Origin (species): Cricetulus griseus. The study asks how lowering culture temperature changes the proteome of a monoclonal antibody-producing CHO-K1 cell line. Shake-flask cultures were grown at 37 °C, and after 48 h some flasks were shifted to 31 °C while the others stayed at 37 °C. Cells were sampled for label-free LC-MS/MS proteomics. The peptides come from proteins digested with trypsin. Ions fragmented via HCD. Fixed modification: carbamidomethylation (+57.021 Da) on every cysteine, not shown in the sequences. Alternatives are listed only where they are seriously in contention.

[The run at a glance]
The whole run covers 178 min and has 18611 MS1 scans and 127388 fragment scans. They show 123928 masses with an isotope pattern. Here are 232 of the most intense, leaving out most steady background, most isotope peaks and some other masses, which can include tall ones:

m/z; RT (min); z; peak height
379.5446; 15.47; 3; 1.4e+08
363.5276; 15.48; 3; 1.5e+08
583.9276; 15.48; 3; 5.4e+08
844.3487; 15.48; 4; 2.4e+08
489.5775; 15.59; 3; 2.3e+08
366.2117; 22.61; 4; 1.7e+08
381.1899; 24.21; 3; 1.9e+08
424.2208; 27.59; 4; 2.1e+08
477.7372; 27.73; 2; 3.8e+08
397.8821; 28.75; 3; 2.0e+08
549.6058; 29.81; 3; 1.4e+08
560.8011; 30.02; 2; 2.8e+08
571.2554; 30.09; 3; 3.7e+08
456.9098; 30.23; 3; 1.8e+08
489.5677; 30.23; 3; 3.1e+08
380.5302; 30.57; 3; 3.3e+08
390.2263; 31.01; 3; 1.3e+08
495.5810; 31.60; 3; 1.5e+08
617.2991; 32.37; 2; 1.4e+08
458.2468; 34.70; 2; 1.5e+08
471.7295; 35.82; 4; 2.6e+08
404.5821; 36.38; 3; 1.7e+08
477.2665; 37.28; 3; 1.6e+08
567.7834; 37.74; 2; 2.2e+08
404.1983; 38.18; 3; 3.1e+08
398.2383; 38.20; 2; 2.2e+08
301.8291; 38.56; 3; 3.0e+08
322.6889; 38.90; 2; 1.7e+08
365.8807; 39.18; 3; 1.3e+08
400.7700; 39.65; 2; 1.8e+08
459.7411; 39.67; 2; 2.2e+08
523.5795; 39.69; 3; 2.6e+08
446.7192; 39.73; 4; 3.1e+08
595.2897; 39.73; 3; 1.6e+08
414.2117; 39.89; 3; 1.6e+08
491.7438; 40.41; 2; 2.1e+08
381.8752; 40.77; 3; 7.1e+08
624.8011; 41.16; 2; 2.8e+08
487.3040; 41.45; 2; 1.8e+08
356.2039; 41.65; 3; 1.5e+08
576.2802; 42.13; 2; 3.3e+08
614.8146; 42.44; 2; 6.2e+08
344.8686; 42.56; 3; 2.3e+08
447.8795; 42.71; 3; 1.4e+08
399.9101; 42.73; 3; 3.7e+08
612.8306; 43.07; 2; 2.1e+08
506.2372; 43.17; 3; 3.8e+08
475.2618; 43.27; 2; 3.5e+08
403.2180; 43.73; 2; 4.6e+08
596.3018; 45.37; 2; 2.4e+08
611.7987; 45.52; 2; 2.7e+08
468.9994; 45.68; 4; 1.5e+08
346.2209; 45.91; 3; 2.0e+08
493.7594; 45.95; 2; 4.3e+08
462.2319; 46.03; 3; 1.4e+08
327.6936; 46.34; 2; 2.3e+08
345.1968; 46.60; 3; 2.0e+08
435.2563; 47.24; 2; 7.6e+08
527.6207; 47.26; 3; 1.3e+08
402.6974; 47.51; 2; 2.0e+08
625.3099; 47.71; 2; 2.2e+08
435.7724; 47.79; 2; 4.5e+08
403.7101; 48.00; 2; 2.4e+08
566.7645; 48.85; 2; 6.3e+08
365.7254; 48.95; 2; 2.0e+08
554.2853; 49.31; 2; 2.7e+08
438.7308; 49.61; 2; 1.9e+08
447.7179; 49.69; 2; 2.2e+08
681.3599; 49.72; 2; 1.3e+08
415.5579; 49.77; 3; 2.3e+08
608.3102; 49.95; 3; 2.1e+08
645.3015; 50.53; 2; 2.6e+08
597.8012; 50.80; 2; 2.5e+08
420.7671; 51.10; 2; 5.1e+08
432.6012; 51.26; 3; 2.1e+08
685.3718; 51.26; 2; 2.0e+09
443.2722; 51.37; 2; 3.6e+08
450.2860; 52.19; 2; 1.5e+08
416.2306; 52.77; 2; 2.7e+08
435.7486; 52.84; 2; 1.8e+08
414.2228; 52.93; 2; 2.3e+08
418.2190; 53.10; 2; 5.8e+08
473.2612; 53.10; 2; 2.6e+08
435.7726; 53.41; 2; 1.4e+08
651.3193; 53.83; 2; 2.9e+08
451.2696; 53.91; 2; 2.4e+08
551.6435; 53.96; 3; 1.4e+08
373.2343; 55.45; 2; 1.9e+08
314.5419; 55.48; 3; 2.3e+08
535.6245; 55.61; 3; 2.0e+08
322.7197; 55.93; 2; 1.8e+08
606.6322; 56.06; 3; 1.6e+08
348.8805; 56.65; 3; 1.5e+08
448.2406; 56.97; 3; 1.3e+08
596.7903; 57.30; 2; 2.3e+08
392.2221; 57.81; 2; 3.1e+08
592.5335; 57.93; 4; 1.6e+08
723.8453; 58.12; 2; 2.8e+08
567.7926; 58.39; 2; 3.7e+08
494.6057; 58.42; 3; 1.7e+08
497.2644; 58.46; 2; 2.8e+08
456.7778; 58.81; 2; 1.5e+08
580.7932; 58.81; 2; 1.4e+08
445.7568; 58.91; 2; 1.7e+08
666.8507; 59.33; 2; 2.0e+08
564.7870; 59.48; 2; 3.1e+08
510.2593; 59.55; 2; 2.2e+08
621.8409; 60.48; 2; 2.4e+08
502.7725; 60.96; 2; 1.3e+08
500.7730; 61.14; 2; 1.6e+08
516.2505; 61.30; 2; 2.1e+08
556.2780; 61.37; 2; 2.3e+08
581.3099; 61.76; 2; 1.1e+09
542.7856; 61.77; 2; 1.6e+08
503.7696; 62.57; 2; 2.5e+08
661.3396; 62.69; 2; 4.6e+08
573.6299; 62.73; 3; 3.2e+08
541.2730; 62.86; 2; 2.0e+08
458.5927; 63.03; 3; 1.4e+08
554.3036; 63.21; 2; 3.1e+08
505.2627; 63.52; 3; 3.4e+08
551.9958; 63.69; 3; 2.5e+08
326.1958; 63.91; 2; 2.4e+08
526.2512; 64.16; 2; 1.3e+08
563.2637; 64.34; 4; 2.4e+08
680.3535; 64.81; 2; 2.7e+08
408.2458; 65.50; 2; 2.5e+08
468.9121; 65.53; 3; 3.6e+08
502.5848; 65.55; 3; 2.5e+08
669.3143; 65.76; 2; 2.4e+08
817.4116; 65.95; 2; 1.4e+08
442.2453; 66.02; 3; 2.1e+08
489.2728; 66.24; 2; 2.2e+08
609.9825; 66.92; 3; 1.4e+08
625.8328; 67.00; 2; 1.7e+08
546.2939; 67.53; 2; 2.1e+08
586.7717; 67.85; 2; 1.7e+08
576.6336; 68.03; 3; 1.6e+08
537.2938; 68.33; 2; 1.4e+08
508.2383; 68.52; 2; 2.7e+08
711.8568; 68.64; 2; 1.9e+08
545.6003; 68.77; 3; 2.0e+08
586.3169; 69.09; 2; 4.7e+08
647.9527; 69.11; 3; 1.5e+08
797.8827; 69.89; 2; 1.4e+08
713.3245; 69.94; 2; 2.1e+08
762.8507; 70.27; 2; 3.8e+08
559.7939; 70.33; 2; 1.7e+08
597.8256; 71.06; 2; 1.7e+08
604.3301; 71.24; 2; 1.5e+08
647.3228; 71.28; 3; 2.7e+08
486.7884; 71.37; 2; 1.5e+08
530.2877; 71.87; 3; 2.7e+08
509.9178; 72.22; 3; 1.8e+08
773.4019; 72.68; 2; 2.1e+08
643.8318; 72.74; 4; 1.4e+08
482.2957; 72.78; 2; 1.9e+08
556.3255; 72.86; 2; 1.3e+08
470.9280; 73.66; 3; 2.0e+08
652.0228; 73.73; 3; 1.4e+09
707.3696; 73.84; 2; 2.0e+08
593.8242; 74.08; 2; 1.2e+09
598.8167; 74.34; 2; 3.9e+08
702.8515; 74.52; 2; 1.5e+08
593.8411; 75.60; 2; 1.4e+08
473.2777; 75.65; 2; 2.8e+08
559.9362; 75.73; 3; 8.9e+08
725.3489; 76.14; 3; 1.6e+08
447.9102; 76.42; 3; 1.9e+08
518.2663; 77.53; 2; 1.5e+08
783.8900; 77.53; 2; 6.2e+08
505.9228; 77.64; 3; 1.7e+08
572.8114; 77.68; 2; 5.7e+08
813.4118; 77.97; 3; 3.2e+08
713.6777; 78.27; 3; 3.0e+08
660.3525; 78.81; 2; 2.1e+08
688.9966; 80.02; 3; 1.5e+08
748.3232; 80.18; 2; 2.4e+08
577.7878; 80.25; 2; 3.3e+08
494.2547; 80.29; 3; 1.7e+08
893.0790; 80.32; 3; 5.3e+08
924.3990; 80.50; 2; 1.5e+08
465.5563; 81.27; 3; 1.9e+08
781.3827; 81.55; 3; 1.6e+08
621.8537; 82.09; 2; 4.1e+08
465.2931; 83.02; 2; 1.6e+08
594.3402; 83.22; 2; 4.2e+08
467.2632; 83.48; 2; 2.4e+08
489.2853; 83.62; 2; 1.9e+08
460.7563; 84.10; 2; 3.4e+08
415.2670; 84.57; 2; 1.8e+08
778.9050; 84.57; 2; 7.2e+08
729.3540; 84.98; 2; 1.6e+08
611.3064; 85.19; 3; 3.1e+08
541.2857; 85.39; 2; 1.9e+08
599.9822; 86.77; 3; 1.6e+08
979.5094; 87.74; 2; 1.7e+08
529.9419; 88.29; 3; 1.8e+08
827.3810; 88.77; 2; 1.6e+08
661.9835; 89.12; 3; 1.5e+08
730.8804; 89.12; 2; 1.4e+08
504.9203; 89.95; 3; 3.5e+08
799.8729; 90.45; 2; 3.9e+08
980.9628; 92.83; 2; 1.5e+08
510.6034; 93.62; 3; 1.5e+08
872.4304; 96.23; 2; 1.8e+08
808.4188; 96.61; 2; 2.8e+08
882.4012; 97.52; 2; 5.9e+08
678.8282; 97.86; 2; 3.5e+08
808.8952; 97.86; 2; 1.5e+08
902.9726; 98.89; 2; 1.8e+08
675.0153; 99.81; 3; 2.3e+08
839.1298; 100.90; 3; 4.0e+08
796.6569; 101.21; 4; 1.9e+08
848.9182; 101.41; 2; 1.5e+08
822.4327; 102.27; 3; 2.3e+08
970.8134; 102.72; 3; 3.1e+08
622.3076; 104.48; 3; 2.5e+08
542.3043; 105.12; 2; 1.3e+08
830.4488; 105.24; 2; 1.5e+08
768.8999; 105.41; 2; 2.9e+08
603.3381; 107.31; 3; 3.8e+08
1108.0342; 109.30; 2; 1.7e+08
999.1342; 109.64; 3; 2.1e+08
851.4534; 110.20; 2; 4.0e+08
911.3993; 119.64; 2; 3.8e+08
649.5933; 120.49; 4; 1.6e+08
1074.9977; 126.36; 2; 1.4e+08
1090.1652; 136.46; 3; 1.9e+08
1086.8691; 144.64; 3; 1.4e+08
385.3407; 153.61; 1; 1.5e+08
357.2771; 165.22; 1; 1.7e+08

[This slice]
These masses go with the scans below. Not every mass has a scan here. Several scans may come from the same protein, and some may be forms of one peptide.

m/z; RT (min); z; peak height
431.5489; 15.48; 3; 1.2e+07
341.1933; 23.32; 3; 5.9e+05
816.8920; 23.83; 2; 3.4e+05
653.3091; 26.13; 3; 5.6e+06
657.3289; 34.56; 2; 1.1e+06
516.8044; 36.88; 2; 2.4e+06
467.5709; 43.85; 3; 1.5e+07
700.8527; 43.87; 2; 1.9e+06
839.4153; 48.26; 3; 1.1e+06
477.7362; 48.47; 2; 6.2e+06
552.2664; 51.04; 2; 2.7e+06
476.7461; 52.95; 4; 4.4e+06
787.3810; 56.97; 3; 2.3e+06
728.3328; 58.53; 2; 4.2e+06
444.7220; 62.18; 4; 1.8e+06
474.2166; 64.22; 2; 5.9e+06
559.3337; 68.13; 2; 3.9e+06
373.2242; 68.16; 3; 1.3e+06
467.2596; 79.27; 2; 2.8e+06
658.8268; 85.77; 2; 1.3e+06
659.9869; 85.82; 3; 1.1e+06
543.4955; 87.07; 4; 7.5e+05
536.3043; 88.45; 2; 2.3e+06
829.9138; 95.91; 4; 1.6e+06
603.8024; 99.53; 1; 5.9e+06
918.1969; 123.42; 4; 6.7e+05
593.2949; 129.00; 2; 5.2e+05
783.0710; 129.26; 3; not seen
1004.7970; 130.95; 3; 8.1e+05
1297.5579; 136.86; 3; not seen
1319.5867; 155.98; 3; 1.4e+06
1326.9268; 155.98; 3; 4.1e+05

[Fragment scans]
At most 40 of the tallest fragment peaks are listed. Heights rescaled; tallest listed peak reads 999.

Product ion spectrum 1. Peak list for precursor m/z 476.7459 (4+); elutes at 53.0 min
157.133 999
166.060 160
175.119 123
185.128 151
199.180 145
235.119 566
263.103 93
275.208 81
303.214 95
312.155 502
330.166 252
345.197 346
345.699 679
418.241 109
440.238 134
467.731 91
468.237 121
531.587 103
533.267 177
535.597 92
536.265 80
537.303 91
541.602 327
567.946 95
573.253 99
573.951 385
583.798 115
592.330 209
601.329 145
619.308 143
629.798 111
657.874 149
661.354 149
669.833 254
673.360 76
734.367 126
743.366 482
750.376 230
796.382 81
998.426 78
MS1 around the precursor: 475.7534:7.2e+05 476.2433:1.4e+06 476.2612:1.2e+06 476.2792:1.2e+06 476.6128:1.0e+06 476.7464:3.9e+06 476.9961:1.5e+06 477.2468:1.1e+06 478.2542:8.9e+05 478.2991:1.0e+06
Ranking:
1) AIPHFTATADAFKDDRK - 0.99
What each peak is: 157.133: a2, 185.128: b2, 235.119: PH internal, 303.214: y2, 418.241: y3, 440.238: y7++, 533.267: y4, 541.602: y14+++, 573.951: y15+++, 583.798: y10++, 619.308: y11++, 661.354: y5, 669.833: y12++, 734.367: y13-H2O++, 743.366: y13++

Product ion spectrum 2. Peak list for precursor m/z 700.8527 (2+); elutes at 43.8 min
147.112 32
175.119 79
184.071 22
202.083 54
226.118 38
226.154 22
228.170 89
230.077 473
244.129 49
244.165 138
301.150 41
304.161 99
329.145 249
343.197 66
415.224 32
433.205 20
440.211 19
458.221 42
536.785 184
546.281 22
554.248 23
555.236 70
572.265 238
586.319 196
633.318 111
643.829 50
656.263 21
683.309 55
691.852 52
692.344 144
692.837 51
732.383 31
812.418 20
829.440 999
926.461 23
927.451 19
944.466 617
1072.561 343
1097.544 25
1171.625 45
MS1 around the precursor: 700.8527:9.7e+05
Ranking:
1) NDVKDPVSIEER - 0.99
What each peak is: 175.119: y1, 202.083: a2, 228.170: VK internal, 230.077: b2, 244.129: KD internal, 301.150: a3, 304.161: y2, 329.145: b3, 343.197: DVK internal, 415.224: y7++, 433.205: y3, 440.211: b4-NH3, 458.221: DVKD internal, 536.785: y9++, 555.236: b5-NH3, 572.265: b5, 586.319: y10++, 633.318: y5, 643.829: y11++, 691.852: p-H2O++, 692.344: p-NH3++, 732.383: y6, 812.418: y7-NH3, 829.440: y7, 926.461: y8-H2O, 944.466: y8, 1072.561: y9, 1097.544: b10, 1171.625: y10

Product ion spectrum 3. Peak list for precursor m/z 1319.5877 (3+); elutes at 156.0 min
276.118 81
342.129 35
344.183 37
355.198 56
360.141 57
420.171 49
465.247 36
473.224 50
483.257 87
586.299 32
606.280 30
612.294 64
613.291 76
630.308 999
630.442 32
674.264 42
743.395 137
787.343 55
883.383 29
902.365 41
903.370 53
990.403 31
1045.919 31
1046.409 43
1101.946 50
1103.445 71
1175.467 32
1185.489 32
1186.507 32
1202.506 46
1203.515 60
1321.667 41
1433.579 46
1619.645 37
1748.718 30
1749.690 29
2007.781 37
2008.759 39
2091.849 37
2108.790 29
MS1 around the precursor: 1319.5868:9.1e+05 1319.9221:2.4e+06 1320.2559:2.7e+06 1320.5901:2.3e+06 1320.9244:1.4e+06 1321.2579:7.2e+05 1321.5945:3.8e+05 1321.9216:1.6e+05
Ranking:
1) GGVDTDELDSNVDDWEEETIEFFVTEEIIPLGSQE - 0.90
What each peak is: 276.118: y2, 342.129: EET-H2O internal, 344.183: ETI internal, 355.198: PLGS internal, 360.141: EET internal, 420.171: y4, 473.224: EETI internal, 483.257: PLGSQ internal, 612.294: y6-H2O, 630.308: y6, 674.264: b7, 743.395: y7, 787.343: b8, 902.365: b9, 1103.445: b11, 1185.489: b12-NH3, 1202.506: b12, 1203.515: b12 13C

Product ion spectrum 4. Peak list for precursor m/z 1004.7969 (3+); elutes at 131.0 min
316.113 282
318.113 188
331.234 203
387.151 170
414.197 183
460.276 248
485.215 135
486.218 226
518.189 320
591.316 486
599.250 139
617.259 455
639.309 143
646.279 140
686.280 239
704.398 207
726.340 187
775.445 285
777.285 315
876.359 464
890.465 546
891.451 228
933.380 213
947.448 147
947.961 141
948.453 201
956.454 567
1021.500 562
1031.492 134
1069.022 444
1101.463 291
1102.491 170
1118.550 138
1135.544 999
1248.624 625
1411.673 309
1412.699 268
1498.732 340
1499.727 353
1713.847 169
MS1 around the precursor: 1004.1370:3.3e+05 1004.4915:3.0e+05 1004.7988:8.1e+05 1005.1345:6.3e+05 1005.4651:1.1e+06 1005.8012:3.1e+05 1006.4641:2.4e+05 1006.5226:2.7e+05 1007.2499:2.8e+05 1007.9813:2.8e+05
Ranking:
1) MADEAVCVGPAPTSQSYLNMDAIMEAIK - 0.99
What each peak is: 316.113: ADE internal, 318.113: b3, 331.234: y3, 387.151: ADEA internal, 414.197: PTSQ internal, 460.276: y4, 518.189: b5, 591.316: y5, 599.250: b6-H2O, 617.259: b6, 704.398: y6, 775.445: y7, 777.285: b7, 876.359: b8, 890.465: y8, 933.380: b9, 947.448: y17-H2O++, 947.961: y17-NH3++, 956.454: y17++, 1021.500: y9, 1031.492: y19-H2O++, 1069.022: y20++, 1101.463: b11, 1118.550: y21++, 1135.544: y10, 1248.624: y11, 1411.673: y12, 1498.732: y13, 1499.727: y13 13C, 1713.847: y15

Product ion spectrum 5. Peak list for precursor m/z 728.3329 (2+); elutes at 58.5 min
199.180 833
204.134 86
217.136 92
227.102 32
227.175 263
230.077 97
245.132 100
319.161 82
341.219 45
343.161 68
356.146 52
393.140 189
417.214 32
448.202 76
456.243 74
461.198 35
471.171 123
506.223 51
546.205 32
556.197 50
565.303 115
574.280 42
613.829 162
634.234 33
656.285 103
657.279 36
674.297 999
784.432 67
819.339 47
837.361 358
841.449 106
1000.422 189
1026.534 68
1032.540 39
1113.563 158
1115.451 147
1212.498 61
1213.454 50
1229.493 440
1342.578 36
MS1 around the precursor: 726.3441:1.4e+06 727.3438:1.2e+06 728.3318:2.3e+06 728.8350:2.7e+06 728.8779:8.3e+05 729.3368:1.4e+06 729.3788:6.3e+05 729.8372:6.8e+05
Ranking:
1) IINDYYPEEDGK - 0.99
What each peak is: 199.180: a2, 204.134: y2, 227.102: PE internal, 227.175: b2, 230.077: ND internal, 319.161: y3, 341.219: b3, 343.161: IND internal, 356.146: PEE internal, 393.140: NDY internal, 448.202: y4, 456.243: b4, 471.171: PEED internal, 506.223: INDY internal, 656.285: y6-H2O, 674.297: y6, 837.361: y7, 1000.422: y8, 1115.451: y9, 1229.493: y10, 1342.578: y11
Likely interfering peptide: MLVSGQGPVVENAR (2+, m/z 728.88): 245.132: b2, 784.432: y7, 841.449: y8, 1026.534: y10, 1113.563: y11

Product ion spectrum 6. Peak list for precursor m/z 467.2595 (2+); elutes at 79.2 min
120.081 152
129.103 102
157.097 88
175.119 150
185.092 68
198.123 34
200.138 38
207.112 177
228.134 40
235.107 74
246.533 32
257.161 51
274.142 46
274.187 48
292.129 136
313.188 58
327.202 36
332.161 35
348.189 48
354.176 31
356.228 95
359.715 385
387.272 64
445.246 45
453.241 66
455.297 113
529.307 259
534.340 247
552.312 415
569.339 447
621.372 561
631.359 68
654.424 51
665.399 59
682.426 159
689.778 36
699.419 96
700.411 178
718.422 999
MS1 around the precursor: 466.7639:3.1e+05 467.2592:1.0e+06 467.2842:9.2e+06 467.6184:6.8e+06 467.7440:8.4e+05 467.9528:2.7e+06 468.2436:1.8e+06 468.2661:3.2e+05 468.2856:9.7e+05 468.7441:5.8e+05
Ranking:
1) SFGLPSIGR - 0.45
What each peak is: 120.081: imm. F, 175.119: y1, 207.112: a2, 235.107: b2, 292.129: b3, 313.188: y6-NH3++, 529.307: y5, 699.419: y7
Likely interfering peptide: KQVVNIPSFIVR (3+, m/z 467.28): 257.161: b2, 274.187: y2, 356.228: b3, 387.272: y3, 455.297: b4, 534.340: y4, 569.339: b5, 621.372: y5, 682.426: b6, 718.422: y6

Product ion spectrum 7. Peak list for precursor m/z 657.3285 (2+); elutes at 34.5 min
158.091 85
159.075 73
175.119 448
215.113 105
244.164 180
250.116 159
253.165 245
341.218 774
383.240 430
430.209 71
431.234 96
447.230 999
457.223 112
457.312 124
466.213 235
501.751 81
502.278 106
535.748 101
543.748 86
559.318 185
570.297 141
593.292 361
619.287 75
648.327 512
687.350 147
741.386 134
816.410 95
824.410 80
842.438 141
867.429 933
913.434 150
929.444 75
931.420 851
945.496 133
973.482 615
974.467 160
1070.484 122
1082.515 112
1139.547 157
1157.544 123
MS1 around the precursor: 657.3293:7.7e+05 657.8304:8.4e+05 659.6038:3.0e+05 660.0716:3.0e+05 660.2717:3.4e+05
Ranking:
1) (+42.01)-ALRPSQGDGSAGR - 0.90
What each peak is: 158.091: y1-NH3, 159.075: SA internal, 175.119: y1, 215.113: y2-NH3, 383.240: b3, 430.209: y5-NH3, 447.230: y5, 466.213: y10++, 535.748: y11-NH3++, 619.287: y7, 648.327: p-H2O++, 867.429: b8, 931.420: y10, 1070.484: y11-NH3, 1082.515: b11, 1139.547: b12

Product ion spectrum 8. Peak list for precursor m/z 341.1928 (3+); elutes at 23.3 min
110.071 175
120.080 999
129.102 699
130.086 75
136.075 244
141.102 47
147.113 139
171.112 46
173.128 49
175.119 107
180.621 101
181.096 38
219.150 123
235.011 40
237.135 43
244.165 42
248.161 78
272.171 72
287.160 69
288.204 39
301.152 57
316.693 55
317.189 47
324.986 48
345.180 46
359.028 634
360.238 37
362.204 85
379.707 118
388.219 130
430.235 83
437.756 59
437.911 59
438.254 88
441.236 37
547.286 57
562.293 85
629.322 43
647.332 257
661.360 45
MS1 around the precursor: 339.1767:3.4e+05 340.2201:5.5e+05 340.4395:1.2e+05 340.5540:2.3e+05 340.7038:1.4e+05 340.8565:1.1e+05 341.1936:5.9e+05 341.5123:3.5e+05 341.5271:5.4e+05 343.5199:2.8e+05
Ranking:
1) FVKGDINTK - 0.99
What each peak is: 120.080: imm. F, 129.102: y1-H2O, 130.086: y1-NH3, 147.113: y1, 219.150: a2, 248.161: y2, 301.152: KGD internal, 345.180: y3-NH3, 362.204: y3, 379.707: y7-NH3++, 388.219: y7++, 437.756: y8++, 547.286: b5, 629.322: y6-H2O, 647.332: y6

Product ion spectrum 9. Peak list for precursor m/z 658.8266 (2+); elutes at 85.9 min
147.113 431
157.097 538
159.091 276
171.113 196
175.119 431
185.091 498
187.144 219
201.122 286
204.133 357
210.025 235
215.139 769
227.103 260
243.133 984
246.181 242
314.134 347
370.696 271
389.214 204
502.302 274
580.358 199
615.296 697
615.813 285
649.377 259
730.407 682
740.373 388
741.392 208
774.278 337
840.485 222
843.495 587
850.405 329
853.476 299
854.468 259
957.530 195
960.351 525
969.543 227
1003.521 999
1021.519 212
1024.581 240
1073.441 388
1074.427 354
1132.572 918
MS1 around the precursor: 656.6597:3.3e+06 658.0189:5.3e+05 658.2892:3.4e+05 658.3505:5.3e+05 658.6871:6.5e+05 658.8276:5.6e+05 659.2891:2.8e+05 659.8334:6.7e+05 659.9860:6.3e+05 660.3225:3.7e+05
Ranking:
1) SPECLDLLVDR - 0.99
What each peak is: 157.097: a2, 175.119: y1, 185.091: b2, 314.134: b3, 389.214: y3, 502.302: y4, 730.407: y6, 843.495: y7, 1003.521: y8, 1132.572: y9

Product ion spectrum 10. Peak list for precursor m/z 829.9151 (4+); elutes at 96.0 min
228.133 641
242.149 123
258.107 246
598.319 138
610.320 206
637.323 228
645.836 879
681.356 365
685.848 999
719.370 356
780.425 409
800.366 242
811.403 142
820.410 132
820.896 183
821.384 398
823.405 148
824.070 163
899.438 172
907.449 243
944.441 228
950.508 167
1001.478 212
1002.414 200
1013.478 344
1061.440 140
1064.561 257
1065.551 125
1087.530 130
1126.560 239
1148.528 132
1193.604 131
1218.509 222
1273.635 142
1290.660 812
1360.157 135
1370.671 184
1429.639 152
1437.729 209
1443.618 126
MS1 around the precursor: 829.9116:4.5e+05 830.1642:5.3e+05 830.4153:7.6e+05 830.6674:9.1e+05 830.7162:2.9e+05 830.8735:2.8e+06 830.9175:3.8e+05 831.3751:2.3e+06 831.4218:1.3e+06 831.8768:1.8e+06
Ranking:
1) VQEQLGNDVVEKYDYVFPENGLVAYKDGK - 0.90
What each peak is: 228.133: b2, 242.149: QL internal, 258.107: QE internal, 598.319: b5, 610.320: y5, 637.323: b6-H2O, 645.836: y12++, 681.356: y6, 719.370: y13++, 780.425: y7, 899.438: y16-NH3++, 1064.561: y10, 1193.604: y11, 1273.635: y12-NH3, 1290.660: y12, 1360.157: y24++, 1437.729: y13

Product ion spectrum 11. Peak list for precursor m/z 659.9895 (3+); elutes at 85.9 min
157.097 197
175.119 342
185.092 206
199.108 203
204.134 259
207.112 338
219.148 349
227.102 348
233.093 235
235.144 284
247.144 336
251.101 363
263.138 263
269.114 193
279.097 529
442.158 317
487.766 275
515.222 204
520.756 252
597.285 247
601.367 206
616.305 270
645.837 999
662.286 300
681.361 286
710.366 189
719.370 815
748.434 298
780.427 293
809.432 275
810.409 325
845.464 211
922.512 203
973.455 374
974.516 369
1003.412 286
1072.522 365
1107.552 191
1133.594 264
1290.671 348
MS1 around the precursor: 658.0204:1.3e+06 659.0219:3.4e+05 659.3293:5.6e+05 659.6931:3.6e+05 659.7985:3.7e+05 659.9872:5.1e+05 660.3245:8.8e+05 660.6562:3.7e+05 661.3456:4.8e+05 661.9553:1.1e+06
Relative to scan 10, this peptide measures about 1338.68 Da lighter. The peaks in common include that scan's y6, y7, y12, y12++ and y13++.
Ranking:
1) YDYVFPENGLVAYKDGK - 0.90
What each peak is: 204.134: y2, 251.101: a2, 279.097: b2, 442.158: b3, 645.837: y12++, 681.361: y6, 710.366: y13-H2O++, 719.370: y13++, 780.427: y7, 1290.671: y12

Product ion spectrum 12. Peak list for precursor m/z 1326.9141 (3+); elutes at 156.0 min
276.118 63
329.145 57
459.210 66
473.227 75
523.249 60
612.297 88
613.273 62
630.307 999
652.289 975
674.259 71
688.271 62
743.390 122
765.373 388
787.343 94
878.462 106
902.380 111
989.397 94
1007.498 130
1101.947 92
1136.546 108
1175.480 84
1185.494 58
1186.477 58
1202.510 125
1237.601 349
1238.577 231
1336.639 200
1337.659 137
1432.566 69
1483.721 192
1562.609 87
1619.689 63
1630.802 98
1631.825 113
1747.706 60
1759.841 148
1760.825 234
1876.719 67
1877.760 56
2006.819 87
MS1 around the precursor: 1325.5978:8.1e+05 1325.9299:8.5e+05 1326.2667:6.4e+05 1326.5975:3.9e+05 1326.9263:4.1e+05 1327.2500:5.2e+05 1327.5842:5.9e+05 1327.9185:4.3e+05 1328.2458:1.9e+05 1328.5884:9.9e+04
Compared with scan 3, the neutral mass is about 21.98 Da heavier. Shared peaks include scan 3's b7, b8, b9, b12, y2, y6 and y7.
Ranking:
1) GGVDTDELDSNVDDWEEETIEFFVTEEIIPLGSQE and a sodium ion in place of a proton (+21.982 Da), position not fixed by the fragments - 0.90
What each peak is: 276.118: y2, 329.145: b4, 459.210: TDEL internal, 612.297: y6-H2O, 613.273: y6-NH3, 630.307: y6, 674.259: b7, 743.390: y7, 787.343: b8, 902.380: b9, 989.397: b10, 1007.498: y9, 1136.546: y10, 1185.494: b12-NH3, 1202.510: b12, 1237.601: y11, 1336.639: y12, 1432.566: b14, 1483.721: y13, 1630.802: y14, 1747.706: b16, 1759.841: y15, 1876.719: b17

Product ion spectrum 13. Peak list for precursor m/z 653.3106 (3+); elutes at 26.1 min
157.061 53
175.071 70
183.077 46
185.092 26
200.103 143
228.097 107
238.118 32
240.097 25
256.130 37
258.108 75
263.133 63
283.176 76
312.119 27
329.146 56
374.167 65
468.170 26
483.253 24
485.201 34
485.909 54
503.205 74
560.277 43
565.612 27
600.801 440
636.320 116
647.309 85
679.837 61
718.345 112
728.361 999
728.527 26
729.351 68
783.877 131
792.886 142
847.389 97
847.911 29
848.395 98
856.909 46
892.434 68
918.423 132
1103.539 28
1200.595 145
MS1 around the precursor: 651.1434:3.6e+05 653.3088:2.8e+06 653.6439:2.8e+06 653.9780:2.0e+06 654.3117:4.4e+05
Ranking:
1) SSAQEPSAPGKAEASGEQAR - 0.99
What each peak is: 157.061: b2-H2O, 175.071: b2, 185.092: PS internal, 200.103: AQ internal, 228.097: b3-H2O, 238.118: PSA-H2O internal, 240.097: QE-H2O internal, 256.130: PSA internal, 258.108: QE internal, 283.176: PGK internal, 329.146: AQE internal, 374.167: b4, 483.253: PGKAE internal, 485.201: b5-H2O, 503.205: b5, 560.277: y5, 600.801: y12++, 636.320: y13++, 647.309: y6, 679.837: y14++, 718.345: y7, 728.361: y15++, 783.877: y16-H2O++, 792.886: y16++, 847.389: y8, 847.911: y17-H2O++, 848.395: y17-NH3++, 856.909: y17++, 892.434: y18++, 918.423: y9, 1103.539: y11, 1200.595: y12

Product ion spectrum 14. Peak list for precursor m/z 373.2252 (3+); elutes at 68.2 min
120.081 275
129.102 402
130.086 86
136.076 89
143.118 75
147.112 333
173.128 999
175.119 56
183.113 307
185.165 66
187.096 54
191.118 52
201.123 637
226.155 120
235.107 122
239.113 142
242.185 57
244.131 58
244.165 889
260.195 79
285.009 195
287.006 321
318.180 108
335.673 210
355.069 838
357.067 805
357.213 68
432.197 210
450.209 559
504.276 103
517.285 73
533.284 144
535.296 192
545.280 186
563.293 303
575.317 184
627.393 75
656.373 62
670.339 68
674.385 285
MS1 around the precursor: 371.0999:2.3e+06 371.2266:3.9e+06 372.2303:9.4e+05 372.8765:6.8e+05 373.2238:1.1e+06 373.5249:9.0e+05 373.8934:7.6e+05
Ranking:
1) SLVAFLKDPK - 0.90
What each peak is: 120.081: imm. F, 129.102: y1-H2O, 130.086: y1-NH3, 147.112: y1, 173.128: a2, 183.113: b2-H2O, 201.123: b2, 226.155: y2-H2O, 244.165: y2, 318.180: VAF internal, 357.213: LKD internal

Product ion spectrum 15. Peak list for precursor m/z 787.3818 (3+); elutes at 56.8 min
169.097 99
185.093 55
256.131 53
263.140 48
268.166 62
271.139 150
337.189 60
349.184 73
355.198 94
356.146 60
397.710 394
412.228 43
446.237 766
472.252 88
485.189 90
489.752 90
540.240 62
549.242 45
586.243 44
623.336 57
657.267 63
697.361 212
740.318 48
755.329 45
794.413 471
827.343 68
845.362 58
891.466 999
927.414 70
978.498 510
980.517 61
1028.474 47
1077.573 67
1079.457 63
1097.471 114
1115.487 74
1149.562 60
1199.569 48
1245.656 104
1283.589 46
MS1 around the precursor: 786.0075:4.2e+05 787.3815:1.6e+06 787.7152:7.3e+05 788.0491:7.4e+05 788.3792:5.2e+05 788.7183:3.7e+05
Ranking:
1) AAQPEEETATSPAVSPPPQPAER - 0.90
What each peak is: 169.097: PA internal, 185.093: SP internal, 268.166: PAV internal, 271.139: b3, 349.184: y6++, 355.198: SPAV internal, 356.146: PEE internal, 397.710: y7++, 446.237: y8++, 472.252: y4, 485.189: PEEE internal, 489.752: y9++, 623.336: y12++, 657.267: PEEETA internal, 697.361: y6, 794.413: y7, 891.466: y8, 978.498: y9, 1077.573: y10, 1097.471: b11-H2O, 1115.487: b11, 1245.656: y12

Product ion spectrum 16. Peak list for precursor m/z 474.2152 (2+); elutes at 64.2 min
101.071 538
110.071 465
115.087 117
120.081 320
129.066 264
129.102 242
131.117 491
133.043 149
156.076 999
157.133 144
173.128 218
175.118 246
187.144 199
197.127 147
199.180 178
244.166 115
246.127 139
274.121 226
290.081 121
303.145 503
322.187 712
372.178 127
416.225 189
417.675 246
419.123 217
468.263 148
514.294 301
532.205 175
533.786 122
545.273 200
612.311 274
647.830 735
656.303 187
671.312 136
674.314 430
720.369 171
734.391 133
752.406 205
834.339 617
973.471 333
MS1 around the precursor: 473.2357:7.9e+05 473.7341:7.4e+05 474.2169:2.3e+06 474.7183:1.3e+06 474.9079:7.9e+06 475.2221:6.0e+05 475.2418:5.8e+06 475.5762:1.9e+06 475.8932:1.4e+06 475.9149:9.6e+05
Ranking:
1) ICEELFH - 0.99
What each peak is: 110.071: imm. H, 120.081: imm. F, 133.043: imm. C(cam), 156.076: y1, 246.127: a2, 274.121: b2, 290.081: CE internal, 303.145: y2, 372.178: EEL internal, 416.225: y3, 417.675: y6++, 419.123: CEE internal, 532.205: b4, 545.273: y4, 656.303: y5-H2O, 674.314: y5, 834.339: y6

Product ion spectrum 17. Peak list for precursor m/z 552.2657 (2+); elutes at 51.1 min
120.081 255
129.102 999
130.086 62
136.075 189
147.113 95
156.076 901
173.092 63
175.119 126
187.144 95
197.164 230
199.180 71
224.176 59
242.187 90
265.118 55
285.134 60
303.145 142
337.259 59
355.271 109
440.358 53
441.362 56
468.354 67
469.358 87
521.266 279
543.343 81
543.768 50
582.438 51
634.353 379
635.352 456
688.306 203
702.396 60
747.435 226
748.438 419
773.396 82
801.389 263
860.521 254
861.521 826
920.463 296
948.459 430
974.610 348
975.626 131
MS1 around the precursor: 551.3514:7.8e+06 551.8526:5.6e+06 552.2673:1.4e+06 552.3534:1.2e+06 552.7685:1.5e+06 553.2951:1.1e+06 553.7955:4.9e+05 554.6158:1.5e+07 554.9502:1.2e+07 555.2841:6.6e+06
Against scan 16, the neutral mass is about 156.10 Da heavier. Shared peaks include scan 16's y1 and y2. Shifted by that mass: that scan's b4 to 688.306 (b5 here).
Ranking:
1) RICEELFH - 0.90
What each peak is: 120.081: imm. F, 156.076: y1, 285.134: y2-H2O, 303.145: y2, 688.306: b5, 773.396: a6, 801.389: b6, 920.463: a7, 948.459: b7

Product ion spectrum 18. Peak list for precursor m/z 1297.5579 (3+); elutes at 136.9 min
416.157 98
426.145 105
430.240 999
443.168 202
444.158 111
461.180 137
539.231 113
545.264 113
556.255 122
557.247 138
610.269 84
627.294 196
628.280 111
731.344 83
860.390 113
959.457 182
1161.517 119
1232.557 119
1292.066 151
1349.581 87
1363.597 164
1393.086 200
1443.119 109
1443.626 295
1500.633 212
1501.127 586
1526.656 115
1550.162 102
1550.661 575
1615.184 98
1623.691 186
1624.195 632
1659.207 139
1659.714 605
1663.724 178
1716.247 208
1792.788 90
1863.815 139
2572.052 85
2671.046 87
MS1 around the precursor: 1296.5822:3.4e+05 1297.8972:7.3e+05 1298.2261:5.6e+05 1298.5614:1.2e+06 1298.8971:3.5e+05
Ranking:
1) SMNGALAFVDTSDCTVMNIAEHYMASDVEWDPTGR - 0.99
What each peak is: 430.240: y4, 443.168: b5-H2O, 444.158: b5-NH3, 461.180: b5, 545.264: y5, 556.255: b6-H2O, 557.247: b6-NH3, 627.294: b7-H2O, 628.280: b7-NH3, 731.344: y6, 860.390: y7, 959.457: y8, 1161.517: y10, 1232.557: y11, 1363.597: y12, 1443.119: y25++, 1443.626: y25++ 13C, 1500.633: y26++, 1501.127: y26++ 13C, 1526.656: y13, 1550.162: y27++, 1615.184: y28-NH3++, 1623.691: y28++, 1624.195: y28++ 13C, 1659.207: y29++, 1663.724: y14, 1792.788: y15, 1863.815: y16

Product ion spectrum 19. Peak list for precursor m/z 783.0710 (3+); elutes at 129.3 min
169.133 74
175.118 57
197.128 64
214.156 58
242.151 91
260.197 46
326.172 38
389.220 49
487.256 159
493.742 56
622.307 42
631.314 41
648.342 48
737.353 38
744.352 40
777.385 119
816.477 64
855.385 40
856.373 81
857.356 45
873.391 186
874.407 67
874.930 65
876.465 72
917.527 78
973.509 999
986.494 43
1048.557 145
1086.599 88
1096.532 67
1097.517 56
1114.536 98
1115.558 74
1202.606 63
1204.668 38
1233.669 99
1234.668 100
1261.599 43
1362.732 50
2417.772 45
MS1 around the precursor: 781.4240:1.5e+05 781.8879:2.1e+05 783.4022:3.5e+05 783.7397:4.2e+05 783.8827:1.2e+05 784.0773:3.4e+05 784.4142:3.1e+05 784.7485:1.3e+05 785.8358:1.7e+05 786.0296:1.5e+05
Ranking:
1) QLDVSSNELQFLPVELCSLR - 0.99
What each peak is: 169.133: PV-CO internal, 175.118: y1, 197.128: PV internal, 214.156: a2, 242.151: b2, 326.172: PVE internal, 389.220: LQF internal, 487.256: y8++, 631.314: y5-NH3, 648.342: y5, 744.352: b7, 777.385: y6, 855.385: b8-H2O, 856.373: b8-NH3, 873.391: b8, 876.465: y7, 973.509: y8, 986.494: b9, 1086.599: y9, 1096.532: b10-H2O, 1097.517: b10-NH3, 1114.536: b10, 1233.669: y10, 1234.668: y10 13C, 1261.599: b11

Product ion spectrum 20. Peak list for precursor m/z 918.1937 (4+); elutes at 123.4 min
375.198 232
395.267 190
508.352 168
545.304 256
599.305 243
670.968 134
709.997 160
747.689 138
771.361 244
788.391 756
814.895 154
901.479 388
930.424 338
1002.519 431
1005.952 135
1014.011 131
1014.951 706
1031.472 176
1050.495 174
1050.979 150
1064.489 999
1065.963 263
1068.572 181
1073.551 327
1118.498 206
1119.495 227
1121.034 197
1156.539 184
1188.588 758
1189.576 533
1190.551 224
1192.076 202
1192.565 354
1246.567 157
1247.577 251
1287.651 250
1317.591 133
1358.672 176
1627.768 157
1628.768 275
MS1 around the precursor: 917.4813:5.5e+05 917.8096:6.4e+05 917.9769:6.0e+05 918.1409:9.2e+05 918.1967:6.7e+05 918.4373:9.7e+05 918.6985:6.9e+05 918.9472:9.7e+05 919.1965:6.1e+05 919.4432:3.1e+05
Ranking:
1) MKPEFEGAAEVLHGDADSSGVLAAVDATINEGLAER - 0.90
What each peak is: 375.198: y3, 545.304: y5, 709.997: b21+++, 747.689: b22+++, 771.361: b23+++, 788.391: y7, 901.479: y8, 1002.519: y9, 1005.952: b20-H2O++, 1014.951: b20++, 1064.489: b21++, 1073.551: y10, 1121.034: b22++, 1156.539: b23++, 1188.588: y11, 1189.576: b11, 1192.076: b24++, 1287.651: y12, 1358.672: y13

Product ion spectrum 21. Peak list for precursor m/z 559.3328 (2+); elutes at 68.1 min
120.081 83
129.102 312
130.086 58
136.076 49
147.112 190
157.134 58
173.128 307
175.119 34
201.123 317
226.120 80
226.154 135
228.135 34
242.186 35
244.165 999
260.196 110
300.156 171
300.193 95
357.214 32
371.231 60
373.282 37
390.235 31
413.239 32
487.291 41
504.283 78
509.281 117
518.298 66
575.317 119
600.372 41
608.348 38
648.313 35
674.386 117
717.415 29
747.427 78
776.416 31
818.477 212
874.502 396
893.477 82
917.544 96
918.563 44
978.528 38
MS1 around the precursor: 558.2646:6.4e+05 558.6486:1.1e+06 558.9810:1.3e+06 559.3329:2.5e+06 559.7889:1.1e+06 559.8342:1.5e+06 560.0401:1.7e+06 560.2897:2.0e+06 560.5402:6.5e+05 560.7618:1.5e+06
The same neutral mass as scan 14, in a different charge state and at about the same time. Recurring here: scan 14's b2, y1 and y2.
Ranking:
1) SLVAFLKDPK - 0.99
What each peak is: 120.081: imm. F, 129.102: y1-H2O, 130.086: y1-NH3, 147.112: y1, 173.128: a2, 201.123: b2, 226.154: y2-H2O, 242.186: LK internal, 244.165: y2, 300.193: b3, 357.214: LKD internal, 371.231: b4, 487.291: y4, 504.283: FLKD internal, 518.298: b5, 600.372: y5, 818.477: y7, 874.502: b8, 917.544: y8

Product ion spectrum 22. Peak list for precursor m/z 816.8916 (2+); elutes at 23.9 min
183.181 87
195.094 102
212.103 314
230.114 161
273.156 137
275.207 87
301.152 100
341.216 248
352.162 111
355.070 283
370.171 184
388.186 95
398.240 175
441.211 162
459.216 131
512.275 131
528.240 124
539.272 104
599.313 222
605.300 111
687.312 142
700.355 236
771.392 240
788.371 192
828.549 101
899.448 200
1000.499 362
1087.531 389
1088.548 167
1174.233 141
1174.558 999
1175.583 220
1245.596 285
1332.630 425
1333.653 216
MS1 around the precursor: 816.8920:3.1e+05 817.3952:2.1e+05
Ranking:
1) ATGASASSTQATSNGPPK - 0.99
What each peak is: 212.103: b3-H2O, 230.114: b3, 273.156: a4, 301.152: b4, 341.216: y3, 370.171: b5-H2O, 388.186: b5, 398.240: y4, 441.211: b6-H2O, 459.216: b6, 512.275: y5, 528.240: b7-H2O, 599.313: y6, 700.355: y7, 771.392: y8, 899.448: y9, 1000.499: y10, 1087.531: y11, 1174.558: y12, 1245.596: y13, 1332.630: y14

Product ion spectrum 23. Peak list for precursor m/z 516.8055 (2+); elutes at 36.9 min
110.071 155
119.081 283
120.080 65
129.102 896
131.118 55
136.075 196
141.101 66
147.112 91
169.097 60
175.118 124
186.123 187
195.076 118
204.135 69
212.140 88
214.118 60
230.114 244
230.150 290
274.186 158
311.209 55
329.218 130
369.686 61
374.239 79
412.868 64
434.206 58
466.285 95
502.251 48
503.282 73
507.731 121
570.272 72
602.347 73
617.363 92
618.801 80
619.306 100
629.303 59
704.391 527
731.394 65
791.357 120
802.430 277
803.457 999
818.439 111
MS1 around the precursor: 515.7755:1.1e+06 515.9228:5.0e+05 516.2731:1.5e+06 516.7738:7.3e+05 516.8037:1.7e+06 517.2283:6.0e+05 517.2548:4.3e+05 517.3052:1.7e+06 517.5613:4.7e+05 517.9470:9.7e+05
Ranking:
1) TKVSSLIER - 0.99
What each peak is: 175.118: y1, 212.140: b2-H2O, 230.150: b2, 311.209: b3-H2O, 329.218: b3, 466.285: y8++, 503.282: b5, 617.363: y5, 704.391: y6, 803.457: y7

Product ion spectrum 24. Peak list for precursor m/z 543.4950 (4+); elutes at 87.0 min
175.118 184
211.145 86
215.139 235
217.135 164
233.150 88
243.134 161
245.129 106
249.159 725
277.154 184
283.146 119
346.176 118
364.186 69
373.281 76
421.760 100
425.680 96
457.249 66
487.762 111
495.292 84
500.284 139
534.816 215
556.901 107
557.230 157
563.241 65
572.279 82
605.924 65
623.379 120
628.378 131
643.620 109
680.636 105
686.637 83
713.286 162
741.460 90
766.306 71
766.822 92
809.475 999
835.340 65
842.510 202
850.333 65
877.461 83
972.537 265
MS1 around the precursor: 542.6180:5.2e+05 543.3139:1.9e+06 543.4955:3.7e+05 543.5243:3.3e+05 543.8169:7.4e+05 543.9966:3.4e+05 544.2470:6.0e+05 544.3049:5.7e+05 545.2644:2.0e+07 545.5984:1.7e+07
Ranking:
1) IELFHYQDGAFHMEYDR - 0.99
What each peak is: 175.118: y1, 215.139: a2, 243.134: b2, 425.680: y6++, 556.901: y13+++, 563.241: y9++, 605.924: y14+++, 643.620: y15+++, 686.637: y16+++, 713.286: y5, 766.306: y12++
Likely interfering peptide: LYSVSYLLK (2+, m/z 543.31): 277.154: b2, 364.186: b3, 373.281: y3, 623.379: y5, 809.475: y7, 972.537: y8

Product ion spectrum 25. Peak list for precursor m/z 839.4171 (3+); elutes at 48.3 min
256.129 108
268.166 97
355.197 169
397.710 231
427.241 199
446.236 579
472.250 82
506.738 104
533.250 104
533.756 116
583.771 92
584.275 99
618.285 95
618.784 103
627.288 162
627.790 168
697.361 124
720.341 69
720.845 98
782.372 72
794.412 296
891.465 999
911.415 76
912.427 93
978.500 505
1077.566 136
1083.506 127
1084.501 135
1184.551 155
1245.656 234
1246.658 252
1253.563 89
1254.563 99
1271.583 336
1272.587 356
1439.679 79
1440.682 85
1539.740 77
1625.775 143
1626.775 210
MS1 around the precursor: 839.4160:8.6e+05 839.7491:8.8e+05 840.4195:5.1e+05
Against scan 15, the neutral mass is about 156.11 Da heavier. Recurring here: that scan's y6, y7, y7++, y8, y8++, y9, y10 and y12. Moved by the same mass: scan 15's b3 to 427.241 (b4 here), b11 to 1271.583 (b12 here).
Ranking:
1) RAAQPEEETATSPAVSPPPQPAER - 0.99
What each peak is: 256.129: SPA internal, 268.166: PAV internal, 355.197: SPAV internal, 397.710: y7++, 427.241: b4, 446.236: y8++, 472.250: y4, 506.738: b9++, 533.250: b10-H2O++, 533.756: b10-H2O++ 13C, 583.771: b11-H2O++, 584.275: b11-H2O++ 13C, 627.288: b12-H2O++, 627.790: b12-H2O++ 13C, 697.361: y6, 720.341: b14++, 720.845: b14++ 13C, 782.372: b7, 794.412: y7, 891.465: y8, 911.415: b8, 978.500: y9, 1077.566: y10, 1083.506: b10, 1084.501: b10 13C, 1184.551: b11, 1245.656: y12, 1246.658: y12 13C, 1253.563: b12-H2O, 1254.563: b12-NH3, 1271.583: b12, 1272.587: b12 13C, 1439.679: b14, 1440.682: b14 13C, 1625.775: b16, 1626.775: b16 13C

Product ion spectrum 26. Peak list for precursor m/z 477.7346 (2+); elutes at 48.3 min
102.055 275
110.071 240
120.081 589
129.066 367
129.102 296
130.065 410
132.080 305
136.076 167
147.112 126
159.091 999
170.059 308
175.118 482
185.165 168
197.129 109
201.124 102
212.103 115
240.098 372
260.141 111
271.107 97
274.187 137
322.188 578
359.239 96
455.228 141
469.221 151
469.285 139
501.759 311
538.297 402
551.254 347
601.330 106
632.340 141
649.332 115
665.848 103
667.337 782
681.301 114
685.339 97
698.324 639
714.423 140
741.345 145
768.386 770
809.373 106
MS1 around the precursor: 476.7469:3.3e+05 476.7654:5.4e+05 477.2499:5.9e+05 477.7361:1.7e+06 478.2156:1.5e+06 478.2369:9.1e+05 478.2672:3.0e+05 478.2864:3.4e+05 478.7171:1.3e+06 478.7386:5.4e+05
Ranking:
1) WTETYVR - 0.99
What each peak is: 102.055: imm. E, 136.076: imm. Y, 159.091: imm. W, 175.118: y1, 260.141: a2, 274.187: y2, 469.221: p-NH3++, 538.297: y4, 649.332: y5-H2O, 667.337: y5, 768.386: y6

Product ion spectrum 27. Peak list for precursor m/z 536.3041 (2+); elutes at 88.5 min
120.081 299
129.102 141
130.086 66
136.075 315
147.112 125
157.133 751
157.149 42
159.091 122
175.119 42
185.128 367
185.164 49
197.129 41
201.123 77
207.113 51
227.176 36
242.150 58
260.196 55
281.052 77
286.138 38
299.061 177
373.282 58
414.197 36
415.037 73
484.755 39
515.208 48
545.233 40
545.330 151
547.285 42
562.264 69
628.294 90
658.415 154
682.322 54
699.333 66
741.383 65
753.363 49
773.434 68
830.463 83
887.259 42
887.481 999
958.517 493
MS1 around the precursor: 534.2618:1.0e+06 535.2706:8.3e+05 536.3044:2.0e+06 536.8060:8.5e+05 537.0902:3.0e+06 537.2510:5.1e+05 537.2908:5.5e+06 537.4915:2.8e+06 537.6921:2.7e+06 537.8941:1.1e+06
Ranking:
1) LAGGDLGDLLK - 0.99
What each peak is: 129.102: y1-H2O, 130.086: y1-NH3, 147.112: y1, 157.133: a2, 185.128: b2, 227.176: LL internal, 242.150: b3, 260.196: y2, 286.138: GDL internal, 373.282: y3, 414.197: b5, 545.330: y5, 658.415: y6, 699.333: b8, 773.434: y7, 830.463: y8, 887.481: y9, 958.517: y10

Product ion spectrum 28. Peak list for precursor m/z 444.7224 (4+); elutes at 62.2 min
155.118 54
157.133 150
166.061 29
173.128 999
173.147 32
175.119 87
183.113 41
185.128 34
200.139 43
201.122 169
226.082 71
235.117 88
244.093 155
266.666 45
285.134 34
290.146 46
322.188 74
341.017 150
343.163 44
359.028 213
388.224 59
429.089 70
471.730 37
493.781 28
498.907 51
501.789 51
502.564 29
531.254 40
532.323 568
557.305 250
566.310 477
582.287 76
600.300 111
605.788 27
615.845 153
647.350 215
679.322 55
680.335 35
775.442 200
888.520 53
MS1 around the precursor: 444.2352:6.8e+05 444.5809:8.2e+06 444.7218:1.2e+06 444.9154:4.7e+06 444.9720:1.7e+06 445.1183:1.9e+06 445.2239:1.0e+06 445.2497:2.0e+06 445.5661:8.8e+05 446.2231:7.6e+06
Compared with scan 1, this peptide measures about 128.09 Da lighter. Shared peaks include scan 1's b2. Shifted by that mass, divided by the ion's charge: scan 1's y2 to 175.119 (y1 here), y3 to 290.146 (y2 here), y12++ to 605.788 (y11++ here), y13++ to 679.322 (y12++ here), y14+++ to 498.907 (y13+++ here).
Ranking:
1) AIPHFTATADAFKDDR - 0.90
What each peak is: 157.133: a2, 175.119: y1, 185.128: b2, 290.146: y2, 498.907: y13+++, 531.254: y14+++, 566.310: b5, 605.788: y11++, 679.322: y12++, 680.335: y5

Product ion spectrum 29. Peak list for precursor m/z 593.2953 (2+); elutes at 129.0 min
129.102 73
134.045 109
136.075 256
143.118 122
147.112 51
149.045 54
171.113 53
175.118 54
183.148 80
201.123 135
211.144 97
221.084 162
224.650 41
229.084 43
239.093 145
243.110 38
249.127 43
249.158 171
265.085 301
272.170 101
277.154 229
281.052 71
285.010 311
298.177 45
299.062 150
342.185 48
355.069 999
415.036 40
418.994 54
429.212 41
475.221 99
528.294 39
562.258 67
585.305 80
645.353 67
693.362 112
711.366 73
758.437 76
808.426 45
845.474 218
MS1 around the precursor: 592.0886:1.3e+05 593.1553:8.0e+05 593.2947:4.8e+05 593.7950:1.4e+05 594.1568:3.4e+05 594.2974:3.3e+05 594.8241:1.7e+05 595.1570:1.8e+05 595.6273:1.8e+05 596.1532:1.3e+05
Ranking:
1) YLVTFSPLMD - 0.99
What each peak is: 134.045: y1, 136.075: imm. Y, 249.158: a2, 265.085: y2, 277.154: b2, 298.177: SPL internal, 342.185: PLM internal, 475.221: y4, 562.258: y5, 693.362: b6-H2O, 711.366: b6, 808.426: b7

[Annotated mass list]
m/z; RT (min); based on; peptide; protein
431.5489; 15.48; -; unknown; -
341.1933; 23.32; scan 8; FVKGDINTK; Pcca
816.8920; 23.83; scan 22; ATGASASSTQATSNGPPK; Lrch4
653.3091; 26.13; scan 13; SSAQEPSAPGKAEASGEQAR; Eif3b
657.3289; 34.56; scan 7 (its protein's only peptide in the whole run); (+42.01)-ALRPSQGDGSAGR; Tbc1d20 (rests on one peptide)
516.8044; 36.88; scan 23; TKVSSLIER; Pdia5
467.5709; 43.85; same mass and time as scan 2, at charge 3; NDVKDPVSIEER; Eif3b
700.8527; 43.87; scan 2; NDVKDPVSIEER; Eif3b
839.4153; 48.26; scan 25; RAAQPEEETATSPAVSPPPQPAER; Eif3b
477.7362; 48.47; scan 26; WTETYVR; Eif3b
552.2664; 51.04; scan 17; RICEELFH; Pmm2
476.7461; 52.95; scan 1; AIPHFTATADAFKDDRK; Pdia5
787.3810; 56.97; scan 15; AAQPEEETATSPAVSPPPQPAER; Eif3b
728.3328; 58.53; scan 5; IINDYYPEEDGK; Eif3b
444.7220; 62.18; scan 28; AIPHFTATADAFKDDR; Pdia5
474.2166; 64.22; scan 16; ICEELFH; Pmm2
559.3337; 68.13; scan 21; SLVAFLKDPK; Pdia5
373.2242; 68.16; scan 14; SLVAFLKDPK; Pdia5
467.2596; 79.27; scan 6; SFGLPSIGR (only a guess); Pcca, if the peptide is right
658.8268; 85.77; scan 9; SPECLDLLVDR; Nfkb2
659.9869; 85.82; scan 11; YDYVFPENGLVAYKDGK; Pmm2
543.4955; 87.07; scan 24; IELFHYQDGAFHMEYDR; Pdia5
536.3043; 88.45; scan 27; LAGGDLGDLLK; Nfkb2
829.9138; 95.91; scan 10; VQEQLGNDVVEKYDYVFPENGLVAYKDGK; Pmm2
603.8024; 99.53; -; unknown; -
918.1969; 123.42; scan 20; MKPEFEGAAEVLHGDADSSGVLAAVDATINEGLAER; Pdia5
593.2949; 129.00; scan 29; YLVTFSPLMD; Eif3b
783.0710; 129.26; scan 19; QLDVSSNELQFLPVELCSLR; Lrch4
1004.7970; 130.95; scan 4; MADEAVCVGPAPTSQSYLNMDAIMEAIK; Pcca
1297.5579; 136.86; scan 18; SMNGALAFVDTSDCTVMNIAEHYMASDVEWDPTGR; Eif3b
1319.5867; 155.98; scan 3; GGVDTDELDSNVDDWEEETIEFFVTEEIIPLGSQE; Eif3b
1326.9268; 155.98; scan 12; GGVDTDELDSNVDDWEEETIEFFVTEEIIPLGSQE plus a sodium ion in place of a proton (+21.982 Da), site not determined; Eif3b

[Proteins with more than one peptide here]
- Scans 1, 14, 20, 21, 23, 24 and 28: 6 peptides of Protein disulfide-isomerase A5 (Pdia5, A0A9J7FWR3). These scans cover residues 65-73, 149-165, 171-180, 352-387 and 473-489 of its 560 residues.
- Scans 2, 3, 5, 12, 13, 15, 18, 25, 26 and 29: 9 peptides of Eukaryotic translation initiation factor 3 subunit B (Eif3b, A0A3L7HQ14). These scans cover residues 62-105, 204-215, 308-319, 322-328, 374-383, 617-651 and 767-801 of its 801 residues.
- Scans 4 and 8: 2 peptides of Propionyl-CoA carboxylase alpha chain, mitochondrial (Pcca, A0A8C2M6S9). These scans cover residues 100-127 and 489-497 of its 723 residues. Scan 6 may belong here too.
- Scans 9 and 27: 2 peptides of Nuclear factor NF-kappa-B p100 subunit (Nfkb2, A0A9J7JKN4). These scans cover residues 614-624 and 825-835 of its 902 residues.
- Scans 10, 11, 16 and 17: 4 peptides of Phosphomannomutase (Pmm2, G3GVN0). These scans cover residues 48-76 and 235-242 of its 242 residues.
- Scans 19 and 22: 2 peptides of Leucine-rich repeat and calponin homology domain-containing protein 4 (Lrch4, A0A3L7HPC6). These scans cover residues 163-182 and 441-458 of its 682 residues.